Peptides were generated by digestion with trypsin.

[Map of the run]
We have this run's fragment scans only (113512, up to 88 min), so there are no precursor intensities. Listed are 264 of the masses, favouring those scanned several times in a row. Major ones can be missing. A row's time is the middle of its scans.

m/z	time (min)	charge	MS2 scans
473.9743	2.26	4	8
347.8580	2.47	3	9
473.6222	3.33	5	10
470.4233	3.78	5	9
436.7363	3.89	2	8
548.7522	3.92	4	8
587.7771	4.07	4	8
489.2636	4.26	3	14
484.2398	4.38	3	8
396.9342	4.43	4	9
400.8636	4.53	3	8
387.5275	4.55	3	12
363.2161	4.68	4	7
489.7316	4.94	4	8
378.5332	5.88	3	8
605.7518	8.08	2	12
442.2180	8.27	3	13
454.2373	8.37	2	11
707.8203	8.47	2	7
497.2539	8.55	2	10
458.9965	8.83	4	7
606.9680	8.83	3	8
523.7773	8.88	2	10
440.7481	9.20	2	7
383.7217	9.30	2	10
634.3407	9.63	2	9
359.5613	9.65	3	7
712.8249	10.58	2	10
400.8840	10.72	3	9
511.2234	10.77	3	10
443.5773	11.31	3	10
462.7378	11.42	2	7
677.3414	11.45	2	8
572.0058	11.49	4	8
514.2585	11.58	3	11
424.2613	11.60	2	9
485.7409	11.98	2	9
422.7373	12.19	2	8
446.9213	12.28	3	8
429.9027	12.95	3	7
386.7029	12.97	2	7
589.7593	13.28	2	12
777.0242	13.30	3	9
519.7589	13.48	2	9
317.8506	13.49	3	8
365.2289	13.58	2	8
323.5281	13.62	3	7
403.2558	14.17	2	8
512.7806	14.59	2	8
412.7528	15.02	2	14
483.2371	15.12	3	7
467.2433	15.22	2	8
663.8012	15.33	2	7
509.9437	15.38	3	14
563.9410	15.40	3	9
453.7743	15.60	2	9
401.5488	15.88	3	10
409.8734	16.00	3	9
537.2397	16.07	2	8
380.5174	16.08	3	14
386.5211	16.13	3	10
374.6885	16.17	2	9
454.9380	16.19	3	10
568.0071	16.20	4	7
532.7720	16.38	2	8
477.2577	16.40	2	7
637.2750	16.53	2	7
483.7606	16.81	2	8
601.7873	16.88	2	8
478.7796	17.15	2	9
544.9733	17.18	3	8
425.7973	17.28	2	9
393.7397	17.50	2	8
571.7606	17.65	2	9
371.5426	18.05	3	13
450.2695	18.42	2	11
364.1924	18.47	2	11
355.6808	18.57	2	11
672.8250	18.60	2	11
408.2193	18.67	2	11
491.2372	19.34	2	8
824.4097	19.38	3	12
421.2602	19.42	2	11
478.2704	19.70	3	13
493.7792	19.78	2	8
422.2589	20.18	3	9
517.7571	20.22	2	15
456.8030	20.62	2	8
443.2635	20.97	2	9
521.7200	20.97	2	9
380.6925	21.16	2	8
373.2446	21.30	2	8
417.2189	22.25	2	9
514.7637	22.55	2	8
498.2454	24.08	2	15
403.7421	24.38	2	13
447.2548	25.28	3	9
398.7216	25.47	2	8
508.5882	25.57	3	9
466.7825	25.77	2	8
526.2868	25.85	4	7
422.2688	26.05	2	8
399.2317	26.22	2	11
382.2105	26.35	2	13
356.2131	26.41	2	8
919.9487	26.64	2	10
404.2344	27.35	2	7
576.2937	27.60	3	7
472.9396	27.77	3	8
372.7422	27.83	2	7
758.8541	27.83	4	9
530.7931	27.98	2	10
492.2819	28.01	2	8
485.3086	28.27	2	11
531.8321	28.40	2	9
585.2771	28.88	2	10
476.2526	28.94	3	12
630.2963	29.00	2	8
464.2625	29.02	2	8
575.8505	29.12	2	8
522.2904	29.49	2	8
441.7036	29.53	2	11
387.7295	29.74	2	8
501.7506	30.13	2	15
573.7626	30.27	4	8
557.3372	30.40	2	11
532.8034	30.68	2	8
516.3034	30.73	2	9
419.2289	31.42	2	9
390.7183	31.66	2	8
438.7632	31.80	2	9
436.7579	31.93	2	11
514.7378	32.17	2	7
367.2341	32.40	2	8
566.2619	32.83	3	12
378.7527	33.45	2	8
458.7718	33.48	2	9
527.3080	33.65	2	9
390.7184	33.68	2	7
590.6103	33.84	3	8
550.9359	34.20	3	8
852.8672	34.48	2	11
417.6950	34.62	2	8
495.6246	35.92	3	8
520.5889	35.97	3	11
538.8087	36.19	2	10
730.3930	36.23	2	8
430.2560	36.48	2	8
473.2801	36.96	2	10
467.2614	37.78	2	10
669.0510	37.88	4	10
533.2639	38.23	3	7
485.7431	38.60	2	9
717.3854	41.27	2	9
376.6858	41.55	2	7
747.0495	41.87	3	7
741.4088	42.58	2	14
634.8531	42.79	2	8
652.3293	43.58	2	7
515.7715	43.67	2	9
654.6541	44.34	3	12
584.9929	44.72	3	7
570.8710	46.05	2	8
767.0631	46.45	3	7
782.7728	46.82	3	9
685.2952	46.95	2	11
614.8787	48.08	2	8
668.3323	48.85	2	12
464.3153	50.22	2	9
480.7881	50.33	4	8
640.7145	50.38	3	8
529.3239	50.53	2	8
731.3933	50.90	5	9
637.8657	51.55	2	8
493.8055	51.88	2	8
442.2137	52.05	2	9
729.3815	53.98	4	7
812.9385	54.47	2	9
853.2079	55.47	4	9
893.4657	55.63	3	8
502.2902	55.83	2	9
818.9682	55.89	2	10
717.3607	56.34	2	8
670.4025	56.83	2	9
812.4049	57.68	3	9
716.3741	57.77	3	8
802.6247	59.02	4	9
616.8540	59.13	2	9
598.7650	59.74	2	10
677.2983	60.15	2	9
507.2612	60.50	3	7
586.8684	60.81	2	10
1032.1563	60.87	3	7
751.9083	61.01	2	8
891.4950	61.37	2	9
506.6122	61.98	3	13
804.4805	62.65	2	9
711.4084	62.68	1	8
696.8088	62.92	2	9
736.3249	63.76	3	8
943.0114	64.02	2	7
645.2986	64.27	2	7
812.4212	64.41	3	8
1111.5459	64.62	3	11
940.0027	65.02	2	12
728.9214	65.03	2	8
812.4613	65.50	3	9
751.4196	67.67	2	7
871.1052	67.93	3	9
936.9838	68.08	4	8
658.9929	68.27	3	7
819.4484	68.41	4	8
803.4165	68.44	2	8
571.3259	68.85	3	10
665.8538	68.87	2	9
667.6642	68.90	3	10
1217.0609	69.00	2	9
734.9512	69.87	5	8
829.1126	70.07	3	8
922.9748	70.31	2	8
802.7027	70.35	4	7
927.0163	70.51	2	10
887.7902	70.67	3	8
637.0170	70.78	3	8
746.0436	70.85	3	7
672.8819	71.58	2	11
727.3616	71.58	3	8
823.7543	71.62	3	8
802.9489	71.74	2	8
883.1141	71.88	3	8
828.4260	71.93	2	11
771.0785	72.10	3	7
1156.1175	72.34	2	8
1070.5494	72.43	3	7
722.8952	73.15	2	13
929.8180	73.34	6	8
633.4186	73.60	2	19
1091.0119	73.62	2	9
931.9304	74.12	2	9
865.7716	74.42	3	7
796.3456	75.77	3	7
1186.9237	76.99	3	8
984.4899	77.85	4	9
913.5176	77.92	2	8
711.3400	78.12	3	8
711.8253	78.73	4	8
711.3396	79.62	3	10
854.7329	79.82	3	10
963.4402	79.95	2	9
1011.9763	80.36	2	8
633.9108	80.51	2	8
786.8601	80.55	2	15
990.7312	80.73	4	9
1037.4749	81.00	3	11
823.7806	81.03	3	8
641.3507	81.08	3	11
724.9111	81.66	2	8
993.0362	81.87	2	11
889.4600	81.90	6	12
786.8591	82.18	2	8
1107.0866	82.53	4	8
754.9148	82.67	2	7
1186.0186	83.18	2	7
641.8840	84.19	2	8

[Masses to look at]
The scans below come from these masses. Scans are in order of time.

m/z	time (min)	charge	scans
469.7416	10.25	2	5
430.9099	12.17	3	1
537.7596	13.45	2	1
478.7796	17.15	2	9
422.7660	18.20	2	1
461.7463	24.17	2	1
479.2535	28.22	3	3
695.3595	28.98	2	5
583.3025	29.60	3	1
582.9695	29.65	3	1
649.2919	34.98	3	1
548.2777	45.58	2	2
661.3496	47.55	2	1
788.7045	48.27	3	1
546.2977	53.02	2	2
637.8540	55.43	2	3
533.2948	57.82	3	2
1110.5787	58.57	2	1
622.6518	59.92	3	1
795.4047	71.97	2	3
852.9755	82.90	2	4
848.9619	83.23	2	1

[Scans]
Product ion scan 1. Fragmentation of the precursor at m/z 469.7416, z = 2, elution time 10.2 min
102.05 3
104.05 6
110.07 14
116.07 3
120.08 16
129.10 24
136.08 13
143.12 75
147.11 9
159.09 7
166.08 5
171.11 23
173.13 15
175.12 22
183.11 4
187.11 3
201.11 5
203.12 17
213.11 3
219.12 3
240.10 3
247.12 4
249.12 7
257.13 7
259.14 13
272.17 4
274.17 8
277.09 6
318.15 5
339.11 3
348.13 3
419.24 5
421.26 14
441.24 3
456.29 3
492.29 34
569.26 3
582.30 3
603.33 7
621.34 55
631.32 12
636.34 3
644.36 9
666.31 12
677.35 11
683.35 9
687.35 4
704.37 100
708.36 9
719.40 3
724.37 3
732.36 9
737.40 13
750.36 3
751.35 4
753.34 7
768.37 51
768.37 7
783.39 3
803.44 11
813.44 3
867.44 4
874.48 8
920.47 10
Proposed peptide: AVM(ox)EAFVR
Estimated confidence: 99%
Not ruled out: n/a
Explained peaks: {"immonium E": 102.05, "immonium M": 104.05, "immonium F": 120.08, "a2": 143.12, "b2": 171.11, "y1": 175.12, "b3": 318.15, "y3": 421.26, "y4": 492.29, "y5-H2O": 603.33, "y5": 621.34, "y6-CH4SO": 704.37, "y6-H2O": 750.36, "y6-NH3": 751.35, "y6": 768.37, "y7-CH4SO": 803.44, "y7": 867.44}

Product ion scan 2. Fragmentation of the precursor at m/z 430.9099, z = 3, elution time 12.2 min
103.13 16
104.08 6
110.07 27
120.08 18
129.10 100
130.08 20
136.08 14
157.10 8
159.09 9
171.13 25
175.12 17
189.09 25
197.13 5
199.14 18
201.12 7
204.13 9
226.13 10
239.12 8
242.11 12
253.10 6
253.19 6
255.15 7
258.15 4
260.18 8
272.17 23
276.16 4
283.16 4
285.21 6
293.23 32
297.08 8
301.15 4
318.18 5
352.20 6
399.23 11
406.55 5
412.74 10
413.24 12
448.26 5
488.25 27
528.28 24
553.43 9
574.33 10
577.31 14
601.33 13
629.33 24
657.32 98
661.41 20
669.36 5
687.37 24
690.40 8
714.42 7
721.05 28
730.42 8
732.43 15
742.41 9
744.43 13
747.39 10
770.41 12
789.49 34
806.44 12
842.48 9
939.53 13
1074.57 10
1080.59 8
Proposed peptide: ITHPQLLSEPR
Estimated confidence: 99%
Not ruled out: n/a
Explained peaks: {"immonium H": 110.07, "b2-H2O": 197.13, "y2-NH3": 255.15, "y2": 272.17, "b3": 352.20, "y7-H2O 2+": 412.74, "y4": 488.25, "b5": 577.31, "y5": 601.33, "b6": 690.40, "y6": 714.42, "y7": 842.48, "y8": 939.53}

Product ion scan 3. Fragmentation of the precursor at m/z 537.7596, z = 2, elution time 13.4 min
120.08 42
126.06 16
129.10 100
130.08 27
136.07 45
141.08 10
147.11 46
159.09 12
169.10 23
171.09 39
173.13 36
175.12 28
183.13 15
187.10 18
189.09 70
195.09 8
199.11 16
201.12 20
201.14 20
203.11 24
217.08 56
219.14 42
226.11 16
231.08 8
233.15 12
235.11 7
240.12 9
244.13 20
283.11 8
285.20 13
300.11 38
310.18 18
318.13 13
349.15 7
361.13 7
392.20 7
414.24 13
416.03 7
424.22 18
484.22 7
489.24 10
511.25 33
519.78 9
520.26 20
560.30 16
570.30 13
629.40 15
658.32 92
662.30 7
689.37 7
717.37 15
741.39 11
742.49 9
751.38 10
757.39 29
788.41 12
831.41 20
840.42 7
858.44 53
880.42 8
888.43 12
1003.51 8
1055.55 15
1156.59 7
Proposed peptide: SETVFSNYK
Estimated confidence: 99%
Not ruled out: n/a
Explained peaks: {"immonium F": 120.08, "immonium Y": 136.07, "y1": 147.11, "a2": 189.09, "b2": 217.08, "y2": 310.18, "b3": 318.13, "internal-FSN": 349.15, "y3": 424.22, "y4": 511.25, "y5": 658.32, "y6": 757.39, "y7": 858.44}

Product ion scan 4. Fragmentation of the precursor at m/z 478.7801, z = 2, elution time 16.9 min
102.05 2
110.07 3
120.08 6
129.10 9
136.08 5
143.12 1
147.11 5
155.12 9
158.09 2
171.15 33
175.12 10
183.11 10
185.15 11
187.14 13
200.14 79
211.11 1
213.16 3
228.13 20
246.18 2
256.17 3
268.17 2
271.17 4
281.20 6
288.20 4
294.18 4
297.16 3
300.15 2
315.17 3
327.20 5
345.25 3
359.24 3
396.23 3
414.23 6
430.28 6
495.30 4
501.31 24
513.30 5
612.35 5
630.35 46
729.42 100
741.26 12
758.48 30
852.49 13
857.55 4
Proposed peptide: NIVEAAAIR
Estimated confidence: 99%
Not ruled out: n/a
Explained peaks: {"immonium E": 102.05, "y1-NH3": 158.09, "y1": 175.12, "a2": 200.14, "b2-NH3": 211.11, "b2": 228.13, "internal-AAI": 256.17, "y2-NH3": 271.17, "y2": 288.20, "internal-VEA": 300.15, "b3": 327.20, "y3": 359.24, "y4": 430.28, "y5": 501.31, "y6-H2O": 612.35, "y6": 630.35, "y7": 729.42}

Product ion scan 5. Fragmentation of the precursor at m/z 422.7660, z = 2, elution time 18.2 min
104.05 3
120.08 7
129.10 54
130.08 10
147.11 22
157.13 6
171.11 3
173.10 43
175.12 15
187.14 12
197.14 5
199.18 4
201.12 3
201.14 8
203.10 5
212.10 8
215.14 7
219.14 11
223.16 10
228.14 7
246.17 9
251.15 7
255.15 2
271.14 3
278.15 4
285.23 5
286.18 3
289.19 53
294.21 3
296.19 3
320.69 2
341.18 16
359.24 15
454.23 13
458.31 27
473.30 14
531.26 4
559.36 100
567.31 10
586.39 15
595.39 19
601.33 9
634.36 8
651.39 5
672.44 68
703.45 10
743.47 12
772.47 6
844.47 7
Proposed peptide: TAITVLAR
Estimated confidence: 99%
Not ruled out: n/a
Explained peaks: {"y1": 175.12, "b3": 286.18, "y3": 359.24, "y4": 458.31, "y5": 559.36, "y6": 672.44, "y7": 743.47}

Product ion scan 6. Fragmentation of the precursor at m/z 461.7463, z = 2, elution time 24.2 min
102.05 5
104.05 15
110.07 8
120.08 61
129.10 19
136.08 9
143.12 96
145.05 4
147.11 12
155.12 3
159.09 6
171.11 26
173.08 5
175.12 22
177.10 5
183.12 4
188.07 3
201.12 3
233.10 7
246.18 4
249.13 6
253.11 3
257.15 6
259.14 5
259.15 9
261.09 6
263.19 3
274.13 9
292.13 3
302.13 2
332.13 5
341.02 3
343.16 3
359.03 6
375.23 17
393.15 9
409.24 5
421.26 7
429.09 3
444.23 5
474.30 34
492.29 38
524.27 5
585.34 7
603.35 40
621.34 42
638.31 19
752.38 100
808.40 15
Against scan 1, this peptide measures about 15.99 Da lighter. Recurring here: that scan's b2, y1, y3, y4 and y5. Moved by the same mass: that scan's y6 to 752.38.
Proposed peptide: AVMEAFVR
Estimated confidence: 95%
Not ruled out: n/a
Explained peaks: {"immonium E": 102.05, "immonium M": 104.05, "immonium F": 120.08, "a2": 143.12, "b2": 171.11, "y1": 175.12, "internal-ME-CO": 233.10, "internal-ME": 261.09, "internal-MEA": 332.13, "y3": 421.26, "y4": 492.29, "y5": 621.34, "y6": 752.38}

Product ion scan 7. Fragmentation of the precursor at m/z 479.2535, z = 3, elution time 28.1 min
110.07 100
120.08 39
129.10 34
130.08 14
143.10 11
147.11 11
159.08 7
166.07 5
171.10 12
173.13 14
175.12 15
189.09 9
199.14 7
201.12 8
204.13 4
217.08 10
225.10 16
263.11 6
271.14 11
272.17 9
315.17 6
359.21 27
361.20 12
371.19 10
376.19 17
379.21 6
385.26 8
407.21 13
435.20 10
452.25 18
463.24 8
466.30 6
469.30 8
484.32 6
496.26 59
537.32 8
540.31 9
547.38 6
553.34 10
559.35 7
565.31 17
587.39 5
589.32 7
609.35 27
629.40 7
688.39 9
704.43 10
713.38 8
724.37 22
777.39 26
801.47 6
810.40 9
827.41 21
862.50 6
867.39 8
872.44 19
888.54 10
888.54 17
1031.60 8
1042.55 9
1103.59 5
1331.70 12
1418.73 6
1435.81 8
Proposed peptide: HSGLGLFDIHSPR
Estimated confidence: 99%
Not ruled out: n/a
Explained peaks: {"immonium H": 110.07, "immonium F": 120.08, "y3-H2O 2+": 171.10, "b2": 225.10, "y2": 272.17, "internal-SGLG": 315.17, "y3": 359.21, "y4": 496.26, "a6": 537.32, "b6": 565.31, "y5": 609.35, "y6": 724.37, "b8": 827.41}

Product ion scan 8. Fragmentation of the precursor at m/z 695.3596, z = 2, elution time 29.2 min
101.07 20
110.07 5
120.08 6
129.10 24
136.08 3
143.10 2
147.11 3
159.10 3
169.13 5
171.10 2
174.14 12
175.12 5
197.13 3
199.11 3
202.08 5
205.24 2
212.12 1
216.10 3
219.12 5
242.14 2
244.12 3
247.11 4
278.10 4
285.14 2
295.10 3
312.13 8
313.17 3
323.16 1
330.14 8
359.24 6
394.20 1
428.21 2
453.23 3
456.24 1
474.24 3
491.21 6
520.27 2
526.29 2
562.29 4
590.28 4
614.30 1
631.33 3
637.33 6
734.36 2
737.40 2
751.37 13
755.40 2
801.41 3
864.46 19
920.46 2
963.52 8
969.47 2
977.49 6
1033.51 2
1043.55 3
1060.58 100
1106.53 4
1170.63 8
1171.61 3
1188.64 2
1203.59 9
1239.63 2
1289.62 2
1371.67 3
Proposed peptide: NSQPVLNYDALR
Estimated confidence: 99%
Not ruled out: n/a
Explained peaks: {"immonium Q": 101.07, "immonium Y": 136.08, "y1": 175.12, "internal-PV": 197.13, "b2": 202.08, "internal-SQ": 216.10, "b3-H2O": 312.13, "b3": 330.14, "y3": 359.24, "y5": 637.33, "y6": 751.37, "y7": 864.46, "y8": 963.52, "y9-NH3": 1043.55, "y9": 1060.58, "y10-H2O": 1170.63, "y10-NH3": 1171.61, "y10": 1188.64}

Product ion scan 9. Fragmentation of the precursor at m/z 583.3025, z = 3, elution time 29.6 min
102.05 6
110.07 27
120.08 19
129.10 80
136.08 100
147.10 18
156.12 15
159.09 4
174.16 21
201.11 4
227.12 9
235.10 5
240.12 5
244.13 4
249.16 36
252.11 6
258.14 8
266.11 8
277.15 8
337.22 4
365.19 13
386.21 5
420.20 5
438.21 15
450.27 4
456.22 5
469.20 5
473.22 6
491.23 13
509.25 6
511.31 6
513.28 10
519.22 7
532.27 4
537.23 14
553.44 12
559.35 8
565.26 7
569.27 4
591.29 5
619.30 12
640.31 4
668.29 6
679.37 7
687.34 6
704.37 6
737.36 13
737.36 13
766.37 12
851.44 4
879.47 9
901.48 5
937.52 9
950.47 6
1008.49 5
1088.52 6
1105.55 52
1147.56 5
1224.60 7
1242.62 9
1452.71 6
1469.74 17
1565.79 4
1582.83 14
Proposed peptide: YLLNHPEIFSEQQK as its M+2 isotope
Estimated confidence: 99%
Not ruled out: n/a
Explained peaks: {"immonium E": 102.05, "immonium H": 110.07, "immonium F": 120.08, "immonium Y": 136.08, "a2": 249.16, "internal-NH": 252.11, "internal-LNH": 365.19, "y3-NH3": 386.21, "y4": 532.27, "y5": 619.30, "y6": 766.37, "y7": 879.47, "y8": 1008.49, "y9-NH3": 1088.52, "y9": 1105.55, "y10-H2O": 1224.60, "y10": 1242.62, "y12-NH3": 1452.71, "y12": 1469.74, "y13-NH3": 1565.79, "y13": 1582.83}

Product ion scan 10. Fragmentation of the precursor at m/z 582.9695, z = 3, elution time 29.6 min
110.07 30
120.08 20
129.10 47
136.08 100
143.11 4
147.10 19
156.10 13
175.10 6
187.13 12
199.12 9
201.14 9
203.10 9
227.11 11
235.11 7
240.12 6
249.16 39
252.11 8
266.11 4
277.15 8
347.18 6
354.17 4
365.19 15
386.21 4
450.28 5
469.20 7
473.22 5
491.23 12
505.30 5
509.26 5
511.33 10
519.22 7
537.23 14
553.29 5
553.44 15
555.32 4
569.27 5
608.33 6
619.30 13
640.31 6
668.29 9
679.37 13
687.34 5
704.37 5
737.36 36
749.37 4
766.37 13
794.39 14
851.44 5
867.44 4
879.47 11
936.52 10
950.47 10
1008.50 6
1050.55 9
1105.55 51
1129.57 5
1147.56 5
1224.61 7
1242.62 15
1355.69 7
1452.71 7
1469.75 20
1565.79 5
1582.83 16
Proposed peptide: YLLNHPEIFSEQQK as its M+1 isotope
Estimated confidence: 99%
Not ruled out: n/a
Explained peaks: {"immonium H": 110.07, "immonium F": 120.08, "immonium Y": 136.08, "internal-FS": 235.11, "a2": 249.16, "b2": 277.15, "internal-LNH": 365.19, "y3-NH3": 386.21, "y9 2+": 553.29, "y5": 619.30, "y6": 766.37, "b7": 867.44, "y7": 879.47, "y8": 1008.50, "y9": 1105.55, "y10-H2O": 1224.61, "y10": 1242.62, "y12-NH3": 1452.71, "y12": 1469.75, "y13-NH3": 1565.79, "y13": 1582.83}

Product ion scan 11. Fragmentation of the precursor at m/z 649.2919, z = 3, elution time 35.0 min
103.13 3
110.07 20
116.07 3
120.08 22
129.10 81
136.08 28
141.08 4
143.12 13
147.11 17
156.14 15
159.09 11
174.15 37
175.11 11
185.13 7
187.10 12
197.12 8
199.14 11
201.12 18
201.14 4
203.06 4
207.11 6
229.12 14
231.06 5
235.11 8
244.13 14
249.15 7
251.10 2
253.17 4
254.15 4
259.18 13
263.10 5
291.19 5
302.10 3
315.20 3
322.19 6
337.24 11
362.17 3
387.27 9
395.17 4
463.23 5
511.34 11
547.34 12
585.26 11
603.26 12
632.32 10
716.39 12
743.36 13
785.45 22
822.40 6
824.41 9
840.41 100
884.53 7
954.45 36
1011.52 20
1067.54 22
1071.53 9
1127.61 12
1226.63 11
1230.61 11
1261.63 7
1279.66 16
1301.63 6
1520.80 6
Proposed peptide: IDDDGEAYLNPGSWHTR
Estimated confidence: 99%
Not ruled out: n/a
Explained peaks: {"immonium H": 110.07, "immonium Y": 136.08, "immonium W": 159.09, "y3 2+": 207.11, "b2": 229.12, "internal-DGE": 302.10, "y6": 743.36, "y7-H2O": 822.40, "y7": 840.41, "y8": 954.45, "y9": 1067.54, "y10": 1230.61, "y11": 1301.63}

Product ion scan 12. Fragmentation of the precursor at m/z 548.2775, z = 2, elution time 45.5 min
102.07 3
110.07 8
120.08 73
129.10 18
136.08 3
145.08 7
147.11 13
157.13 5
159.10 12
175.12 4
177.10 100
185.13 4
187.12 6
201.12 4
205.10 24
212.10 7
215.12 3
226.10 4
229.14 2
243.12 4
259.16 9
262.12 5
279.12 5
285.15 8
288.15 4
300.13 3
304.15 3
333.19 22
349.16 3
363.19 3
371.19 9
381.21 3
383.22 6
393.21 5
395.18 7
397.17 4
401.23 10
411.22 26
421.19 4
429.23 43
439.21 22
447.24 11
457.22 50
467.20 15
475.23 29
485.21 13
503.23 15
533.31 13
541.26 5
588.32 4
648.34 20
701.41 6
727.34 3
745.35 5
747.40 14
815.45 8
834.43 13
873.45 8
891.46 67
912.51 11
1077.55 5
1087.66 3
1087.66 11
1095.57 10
Proposed peptide: GFGSVDSLWK
Estimated confidence: 99%
Not ruled out: n/a
Explained peaks: {"immonium F": 120.08, "y1-H2O": 129.10, "y1": 147.11, "a2": 177.10, "b2": 205.10, "b3": 262.12, "y2": 333.19, "y4": 533.31, "y5": 648.34, "b8-H2O": 745.35, "y6": 747.40, "y7": 834.43, "y8-H2O": 873.45, "y8": 891.46}

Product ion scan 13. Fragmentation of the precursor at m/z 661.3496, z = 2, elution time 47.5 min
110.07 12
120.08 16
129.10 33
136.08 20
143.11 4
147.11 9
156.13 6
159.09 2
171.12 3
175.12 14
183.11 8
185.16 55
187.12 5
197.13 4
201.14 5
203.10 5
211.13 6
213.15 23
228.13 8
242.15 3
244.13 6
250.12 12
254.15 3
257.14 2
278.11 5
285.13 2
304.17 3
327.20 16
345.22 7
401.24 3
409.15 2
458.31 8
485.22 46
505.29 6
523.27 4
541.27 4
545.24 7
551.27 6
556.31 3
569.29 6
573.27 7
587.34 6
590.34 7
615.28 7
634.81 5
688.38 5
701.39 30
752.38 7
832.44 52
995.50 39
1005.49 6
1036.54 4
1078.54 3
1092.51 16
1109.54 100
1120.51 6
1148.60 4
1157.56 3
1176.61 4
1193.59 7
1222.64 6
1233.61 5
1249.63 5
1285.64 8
Proposed peptide: VINYMNELGLR
Estimated confidence: 99%
Not ruled out: n/a
Explained peaks: {"immonium Y": 136.08, "a2": 185.16, "internal-IN": 228.13, "internal-NY-CO": 250.12, "internal-NY": 278.11, "b3": 327.20, "y3": 345.22, "internal-NYM": 409.15, "y4": 458.31, "y5": 587.34, "y6": 701.39, "y7": 832.44, "y8": 995.50, "y9-NH3": 1092.51, "y9": 1109.54}

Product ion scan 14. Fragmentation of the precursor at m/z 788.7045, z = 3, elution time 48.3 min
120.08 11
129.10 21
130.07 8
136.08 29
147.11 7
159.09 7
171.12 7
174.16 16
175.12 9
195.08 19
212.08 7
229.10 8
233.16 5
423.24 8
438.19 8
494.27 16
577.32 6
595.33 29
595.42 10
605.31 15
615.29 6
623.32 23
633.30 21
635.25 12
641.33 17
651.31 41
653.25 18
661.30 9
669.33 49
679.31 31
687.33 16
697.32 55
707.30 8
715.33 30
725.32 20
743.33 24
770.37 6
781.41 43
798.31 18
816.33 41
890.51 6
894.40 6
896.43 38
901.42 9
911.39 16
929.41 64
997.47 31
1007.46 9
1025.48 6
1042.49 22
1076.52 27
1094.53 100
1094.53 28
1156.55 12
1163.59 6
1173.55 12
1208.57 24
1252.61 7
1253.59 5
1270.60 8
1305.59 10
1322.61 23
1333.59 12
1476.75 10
Proposed peptide: GHNENTYLINNPTDWTATFR
Estimated confidence: 99%
Not ruled out: n/a
Explained peaks: {"immonium F": 120.08, "immonium Y": 136.08, "immonium W": 159.09, "y1": 175.12, "b2": 195.08, "y3": 423.24, "y4": 494.27, "y5": 595.33, "b6-H2O": 635.25, "y6": 781.41, "b7-H2O": 798.31, "b7": 816.33, "y7": 896.43, "a8": 901.42, "b8-H2O": 911.39, "b8": 929.41, "y8": 997.47, "b9": 1042.49, "y9-H2O": 1076.52, "y9": 1094.53, "b10": 1156.55, "y10": 1208.57, "y11-NH3": 1305.59, "y11": 1322.61}

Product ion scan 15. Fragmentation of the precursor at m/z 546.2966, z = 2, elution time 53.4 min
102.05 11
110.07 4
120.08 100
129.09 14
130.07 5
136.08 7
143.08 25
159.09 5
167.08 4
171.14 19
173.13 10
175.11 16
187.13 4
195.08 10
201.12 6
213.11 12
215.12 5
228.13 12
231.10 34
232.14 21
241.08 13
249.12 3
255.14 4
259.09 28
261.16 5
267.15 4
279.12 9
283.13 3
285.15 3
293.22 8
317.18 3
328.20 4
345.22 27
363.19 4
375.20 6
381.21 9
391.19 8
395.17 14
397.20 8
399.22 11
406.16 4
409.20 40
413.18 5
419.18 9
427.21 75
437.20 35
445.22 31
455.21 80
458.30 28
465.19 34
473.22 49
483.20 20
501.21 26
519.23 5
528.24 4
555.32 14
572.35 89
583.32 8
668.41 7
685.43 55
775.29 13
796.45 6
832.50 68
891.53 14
Proposed peptide: EEFLNLLGR as its M+1 isotope
Estimated confidence: 99%
Not ruled out: n/a
Explained peaks: {"a1": 102.05, "immonium F": 120.08, "b2-H2O": 241.08, "b2": 259.09, "y3-NH3": 328.20, "y3": 345.22, "internal-FLN": 375.20, "b3": 406.16, "y5-NH3": 555.32, "y5": 572.35, "y6-NH3": 668.41, "y6": 685.43, "y7": 832.50}

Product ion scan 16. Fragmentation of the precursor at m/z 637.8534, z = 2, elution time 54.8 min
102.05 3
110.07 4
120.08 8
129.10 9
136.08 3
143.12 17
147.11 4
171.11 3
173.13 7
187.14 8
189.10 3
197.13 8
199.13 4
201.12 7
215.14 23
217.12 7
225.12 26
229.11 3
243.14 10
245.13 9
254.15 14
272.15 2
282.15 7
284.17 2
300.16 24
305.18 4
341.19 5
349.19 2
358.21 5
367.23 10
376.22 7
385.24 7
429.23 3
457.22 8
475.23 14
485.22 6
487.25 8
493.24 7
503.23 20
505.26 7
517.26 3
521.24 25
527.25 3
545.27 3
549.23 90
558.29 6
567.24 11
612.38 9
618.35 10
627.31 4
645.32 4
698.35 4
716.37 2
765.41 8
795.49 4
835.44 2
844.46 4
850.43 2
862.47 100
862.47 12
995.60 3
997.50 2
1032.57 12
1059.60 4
Proposed peptide: ELGIPFIEASAK
Estimated confidence: 99%
Not ruled out: n/a
Explained peaks: {"a1": 102.05, "immonium F": 120.08, "internal-LG-CO": 143.12, "y1": 147.11, "internal-LG": 171.11, "y2-NH3": 201.12, "a2": 215.14, "b2-H2O": 225.12, "b2": 243.14, "internal-PF": 245.13, "b3": 300.16, "y3": 305.18, "y4-H2O": 358.21, "y4": 376.22, "y5-H2O": 487.25, "y5": 505.26, "internal-PFIEA": 558.29, "y6": 618.35, "internal-PFIEAS": 645.32, "y7": 765.41, "y8-H2O": 844.46, "y8": 862.47, "y10": 1032.57}

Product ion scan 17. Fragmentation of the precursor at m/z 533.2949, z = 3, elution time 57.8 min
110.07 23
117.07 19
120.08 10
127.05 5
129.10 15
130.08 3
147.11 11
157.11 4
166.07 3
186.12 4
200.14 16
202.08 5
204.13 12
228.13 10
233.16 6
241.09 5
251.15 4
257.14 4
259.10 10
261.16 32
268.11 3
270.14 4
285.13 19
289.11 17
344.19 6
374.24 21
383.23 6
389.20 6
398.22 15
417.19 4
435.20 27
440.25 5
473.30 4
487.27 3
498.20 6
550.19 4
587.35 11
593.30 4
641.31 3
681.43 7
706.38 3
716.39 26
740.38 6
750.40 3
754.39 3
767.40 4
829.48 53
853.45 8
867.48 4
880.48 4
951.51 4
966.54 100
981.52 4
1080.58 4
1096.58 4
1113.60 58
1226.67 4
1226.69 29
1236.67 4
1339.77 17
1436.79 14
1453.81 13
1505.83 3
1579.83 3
Proposed peptide: GSNLLFHLENVLGGK
Estimated confidence: 99%
Not ruled out: n/a
Explained peaks: {"immonium H": 110.07, "a2": 117.07, "immonium F": 120.08, "b2-H2O": 127.05, "y1-H2O": 129.10, "y1": 147.11, "y2-H2O": 186.12, "internal-SN": 202.08, "y2": 204.13, "b3-H2O": 241.09, "internal-HL": 251.15, "internal-FH-CO": 257.14, "b3": 259.10, "y3": 261.16, "internal-FH": 285.13, "y4": 374.24, "internal-LFH": 398.22, "y6": 587.35, "y7": 716.39, "y8": 829.48, "y9": 966.54, "y10-NH3": 1096.58, "y10": 1113.60, "y11": 1226.69, "y12": 1339.77, "y13-NH3": 1436.79, "y13": 1453.81}

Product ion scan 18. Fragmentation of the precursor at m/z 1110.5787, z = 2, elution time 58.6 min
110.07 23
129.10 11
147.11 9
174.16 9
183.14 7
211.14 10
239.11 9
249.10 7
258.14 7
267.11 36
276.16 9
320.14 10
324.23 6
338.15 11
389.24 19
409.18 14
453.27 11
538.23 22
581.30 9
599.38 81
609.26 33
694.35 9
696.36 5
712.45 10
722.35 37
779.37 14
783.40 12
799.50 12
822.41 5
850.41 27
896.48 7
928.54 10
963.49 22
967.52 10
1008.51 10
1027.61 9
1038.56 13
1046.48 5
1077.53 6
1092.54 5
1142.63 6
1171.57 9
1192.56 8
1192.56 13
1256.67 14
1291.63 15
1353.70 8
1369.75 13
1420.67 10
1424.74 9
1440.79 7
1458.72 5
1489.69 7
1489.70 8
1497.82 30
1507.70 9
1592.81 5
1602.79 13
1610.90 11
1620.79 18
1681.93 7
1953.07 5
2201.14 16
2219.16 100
Proposed peptide: HEAAEALGALNDVESLPILEK as its M+1 isotope
Estimated confidence: 99%
Not ruled out: n/a
Explained peaks: {"immonium H": 110.07, "y1-H2O": 129.10, "y1": 147.11, "internal-LP": 211.14, "a2": 239.11, "b2": 267.11, "y2": 276.16, "b3-H2O": 320.14, "internal-LPI": 324.23, "b3": 338.15, "y3": 389.24, "b4": 409.18, "b5": 538.23, "y5": 599.38, "b6": 609.26, "a7": 694.35, "b7": 722.35, "b8": 779.37, "y7": 799.50, "a9": 822.41, "b9": 850.41, "y8": 928.54, "b10": 963.49, "y9": 1027.61, "b11": 1077.53, "y10": 1142.63, "b12": 1192.56, "y11": 1256.67, "b13": 1291.63, "y12": 1369.75, "b14": 1420.67, "y13": 1440.79, "b15-H2O": 1489.69, "y14": 1497.82, "b15": 1507.70, "b16-H2O": 1602.79, "y15": 1610.90, "b16": 1620.79, "y16": 1681.93, "y19": 1953.07, "precursor": 2219.16}

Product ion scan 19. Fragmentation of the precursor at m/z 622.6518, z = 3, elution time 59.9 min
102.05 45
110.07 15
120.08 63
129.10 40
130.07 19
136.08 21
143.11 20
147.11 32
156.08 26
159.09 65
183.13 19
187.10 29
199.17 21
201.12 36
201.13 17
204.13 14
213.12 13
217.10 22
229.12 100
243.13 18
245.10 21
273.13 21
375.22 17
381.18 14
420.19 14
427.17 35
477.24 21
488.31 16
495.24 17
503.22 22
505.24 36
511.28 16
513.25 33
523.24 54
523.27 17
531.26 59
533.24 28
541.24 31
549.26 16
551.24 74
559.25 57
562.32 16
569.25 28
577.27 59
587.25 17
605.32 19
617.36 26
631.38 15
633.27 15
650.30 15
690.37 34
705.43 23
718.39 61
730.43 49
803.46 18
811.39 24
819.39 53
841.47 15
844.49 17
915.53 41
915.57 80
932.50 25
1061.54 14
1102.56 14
Proposed peptide: LGNAM(ox)FIDEQLELLDK as its M+1 isotope
Estimated confidence: 90%
Not ruled out: n/a
Explained peaks: {"immonium E": 102.05, "immonium F": 120.08, "y1": 147.11, "y3": 375.22, "y4": 488.31, "b5": 503.22, "y5": 617.36, "b6-NH3": 633.27, "b6": 650.30, "y6": 730.43, "y7-NH3": 841.47, "y9": 1102.56}

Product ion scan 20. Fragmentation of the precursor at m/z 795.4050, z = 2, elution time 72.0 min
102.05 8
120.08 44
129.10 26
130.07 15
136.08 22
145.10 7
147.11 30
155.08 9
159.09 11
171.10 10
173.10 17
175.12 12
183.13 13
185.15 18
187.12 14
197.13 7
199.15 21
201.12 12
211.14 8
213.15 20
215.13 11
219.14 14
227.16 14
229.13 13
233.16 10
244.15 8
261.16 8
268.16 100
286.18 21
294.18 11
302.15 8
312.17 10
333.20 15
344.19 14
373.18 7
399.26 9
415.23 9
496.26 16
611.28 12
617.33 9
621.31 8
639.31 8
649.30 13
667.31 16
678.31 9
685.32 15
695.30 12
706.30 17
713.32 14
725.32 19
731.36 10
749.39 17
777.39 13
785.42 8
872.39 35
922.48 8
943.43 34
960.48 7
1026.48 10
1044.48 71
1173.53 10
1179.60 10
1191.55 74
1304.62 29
Proposed peptide: ATILFTAFNDYWK
Estimated confidence: 99%
Not ruled out: n/a
Explained peaks: {"immonium F": 120.08, "y1-H2O": 129.10, "immonium Y": 136.08, "a2": 145.10, "b2-H2O": 155.08, "immonium W": 159.09, "internal-LF-CO": 233.16, "internal-LF": 261.16, "b3-H2O": 268.16, "b3": 286.18, "y2": 333.20, "b4": 399.26, "y3": 496.26, "y4": 611.28, "y5": 725.32, "y6": 872.39, "y7": 943.43, "y8-H2O": 1026.48, "y8": 1044.48, "y9-H2O": 1173.53, "y9": 1191.55, "y10": 1304.62}

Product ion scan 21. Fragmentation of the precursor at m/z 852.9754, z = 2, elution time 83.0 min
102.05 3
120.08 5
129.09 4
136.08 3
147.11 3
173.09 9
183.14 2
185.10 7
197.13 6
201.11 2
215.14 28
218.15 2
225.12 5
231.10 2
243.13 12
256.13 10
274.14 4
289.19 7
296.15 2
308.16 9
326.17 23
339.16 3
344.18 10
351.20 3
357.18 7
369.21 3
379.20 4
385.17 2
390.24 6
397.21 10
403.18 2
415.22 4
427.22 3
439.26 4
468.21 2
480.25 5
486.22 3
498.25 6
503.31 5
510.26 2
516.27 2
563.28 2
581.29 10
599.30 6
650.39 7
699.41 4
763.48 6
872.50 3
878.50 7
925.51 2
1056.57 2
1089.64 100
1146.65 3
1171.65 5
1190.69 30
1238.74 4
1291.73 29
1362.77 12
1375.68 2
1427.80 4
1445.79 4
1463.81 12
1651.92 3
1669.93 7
Proposed peptide: EITATTPLDIFLTAAK
Estimated confidence: 99%
Not ruled out: n/a
Explained peaks: {"a1": 102.05, "immonium F": 120.08, "a2": 215.14, "y2": 218.15, "b2-H2O": 225.12, "b2": 243.13, "internal-TAT-H2O": 256.13, "internal-TAT": 274.14, "y3": 289.19, "b3-H2O": 326.17, "b3": 344.18, "y4": 390.24, "b4-H2O": 397.21, "b4": 415.22, "internal-TPLD": 427.22, "internal-PLDI": 439.26, "b5-H2O": 498.25, "b5": 516.27, "b6-H2O": 599.30, "y6": 650.39, "internal-PLDIFL": 699.41, "y7": 763.48, "y8": 878.50, "y14-NH3": 1445.79}

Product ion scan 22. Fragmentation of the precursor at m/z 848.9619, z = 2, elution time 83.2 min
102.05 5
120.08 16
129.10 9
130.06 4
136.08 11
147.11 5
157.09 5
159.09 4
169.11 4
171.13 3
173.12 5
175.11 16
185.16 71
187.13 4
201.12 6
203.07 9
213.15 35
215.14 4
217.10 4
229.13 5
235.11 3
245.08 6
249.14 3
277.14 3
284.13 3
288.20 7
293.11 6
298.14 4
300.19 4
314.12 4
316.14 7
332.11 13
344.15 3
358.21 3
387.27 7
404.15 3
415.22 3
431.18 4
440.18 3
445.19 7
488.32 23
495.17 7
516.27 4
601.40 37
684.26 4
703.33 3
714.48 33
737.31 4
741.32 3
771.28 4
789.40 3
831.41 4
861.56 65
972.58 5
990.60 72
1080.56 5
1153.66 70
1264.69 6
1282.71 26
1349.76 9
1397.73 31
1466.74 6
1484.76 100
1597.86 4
Proposed peptide: VLSDEYEFIITVLR
Estimated confidence: 99%
Not ruled out: n/a
Explained peaks: {"immonium E": 102.05, "immonium F": 120.08, "immonium Y": 136.08, "internal-LS": 201.12, "internal-SD": 203.07, "internal-IT": 215.14, "internal-DE": 245.08, "y2": 288.20, "internal-EY": 293.11, "b3": 300.19, "internal-SDE": 332.11, "y3": 387.27, "b4": 415.22, "internal-YEF": 440.18, "internal-LSDE": 445.19, "y4": 488.32, "internal-SDEY": 495.17, "y5": 601.40, "y6": 714.48, "y7": 861.56, "y8-H2O": 972.58, "y8": 990.60, "y9": 1153.66, "y10-H2O": 1264.69, "y10": 1282.71, "y11": 1397.73, "y12-H2O": 1466.74, "y12": 1484.76, "y13": 1597.86}

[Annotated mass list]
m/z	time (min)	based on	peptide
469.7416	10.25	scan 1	AVM(ox)EAFVR
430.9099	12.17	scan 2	ITHPQLLSEPR
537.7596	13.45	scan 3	SETVFSNYK
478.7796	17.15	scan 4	NIVEAAAIR
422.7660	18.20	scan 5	TAITVLAR
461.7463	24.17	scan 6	AVMEAFVR
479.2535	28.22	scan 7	HSGLGLFDIHSPR
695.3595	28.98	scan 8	NSQPVLNYDALR
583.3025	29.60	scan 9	YLLNHPEIFSEQQK as its M+2 isotope
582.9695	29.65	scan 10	YLLNHPEIFSEQQK as its M+1 isotope
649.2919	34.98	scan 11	IDDDGEAYLNPGSWHTR
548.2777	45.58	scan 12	GFGSVDSLWK
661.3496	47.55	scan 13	VINYMNELGLR
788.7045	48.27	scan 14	GHNENTYLINNPTDWTATFR
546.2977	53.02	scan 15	EEFLNLLGR as its M+1 isotope
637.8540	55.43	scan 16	ELGIPFIEASAK
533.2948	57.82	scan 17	GSNLLFHLENVLGGK
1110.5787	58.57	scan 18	HEAAEALGALNDVESLPILEK as its M+1 isotope
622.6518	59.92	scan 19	LGNAM(ox)FIDEQLELLDK as its M+1 isotope
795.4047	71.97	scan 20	ATILFTAFNDYWK
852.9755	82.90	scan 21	EITATTPLDIFLTAAK
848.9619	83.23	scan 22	VLSDEYEFIITVLR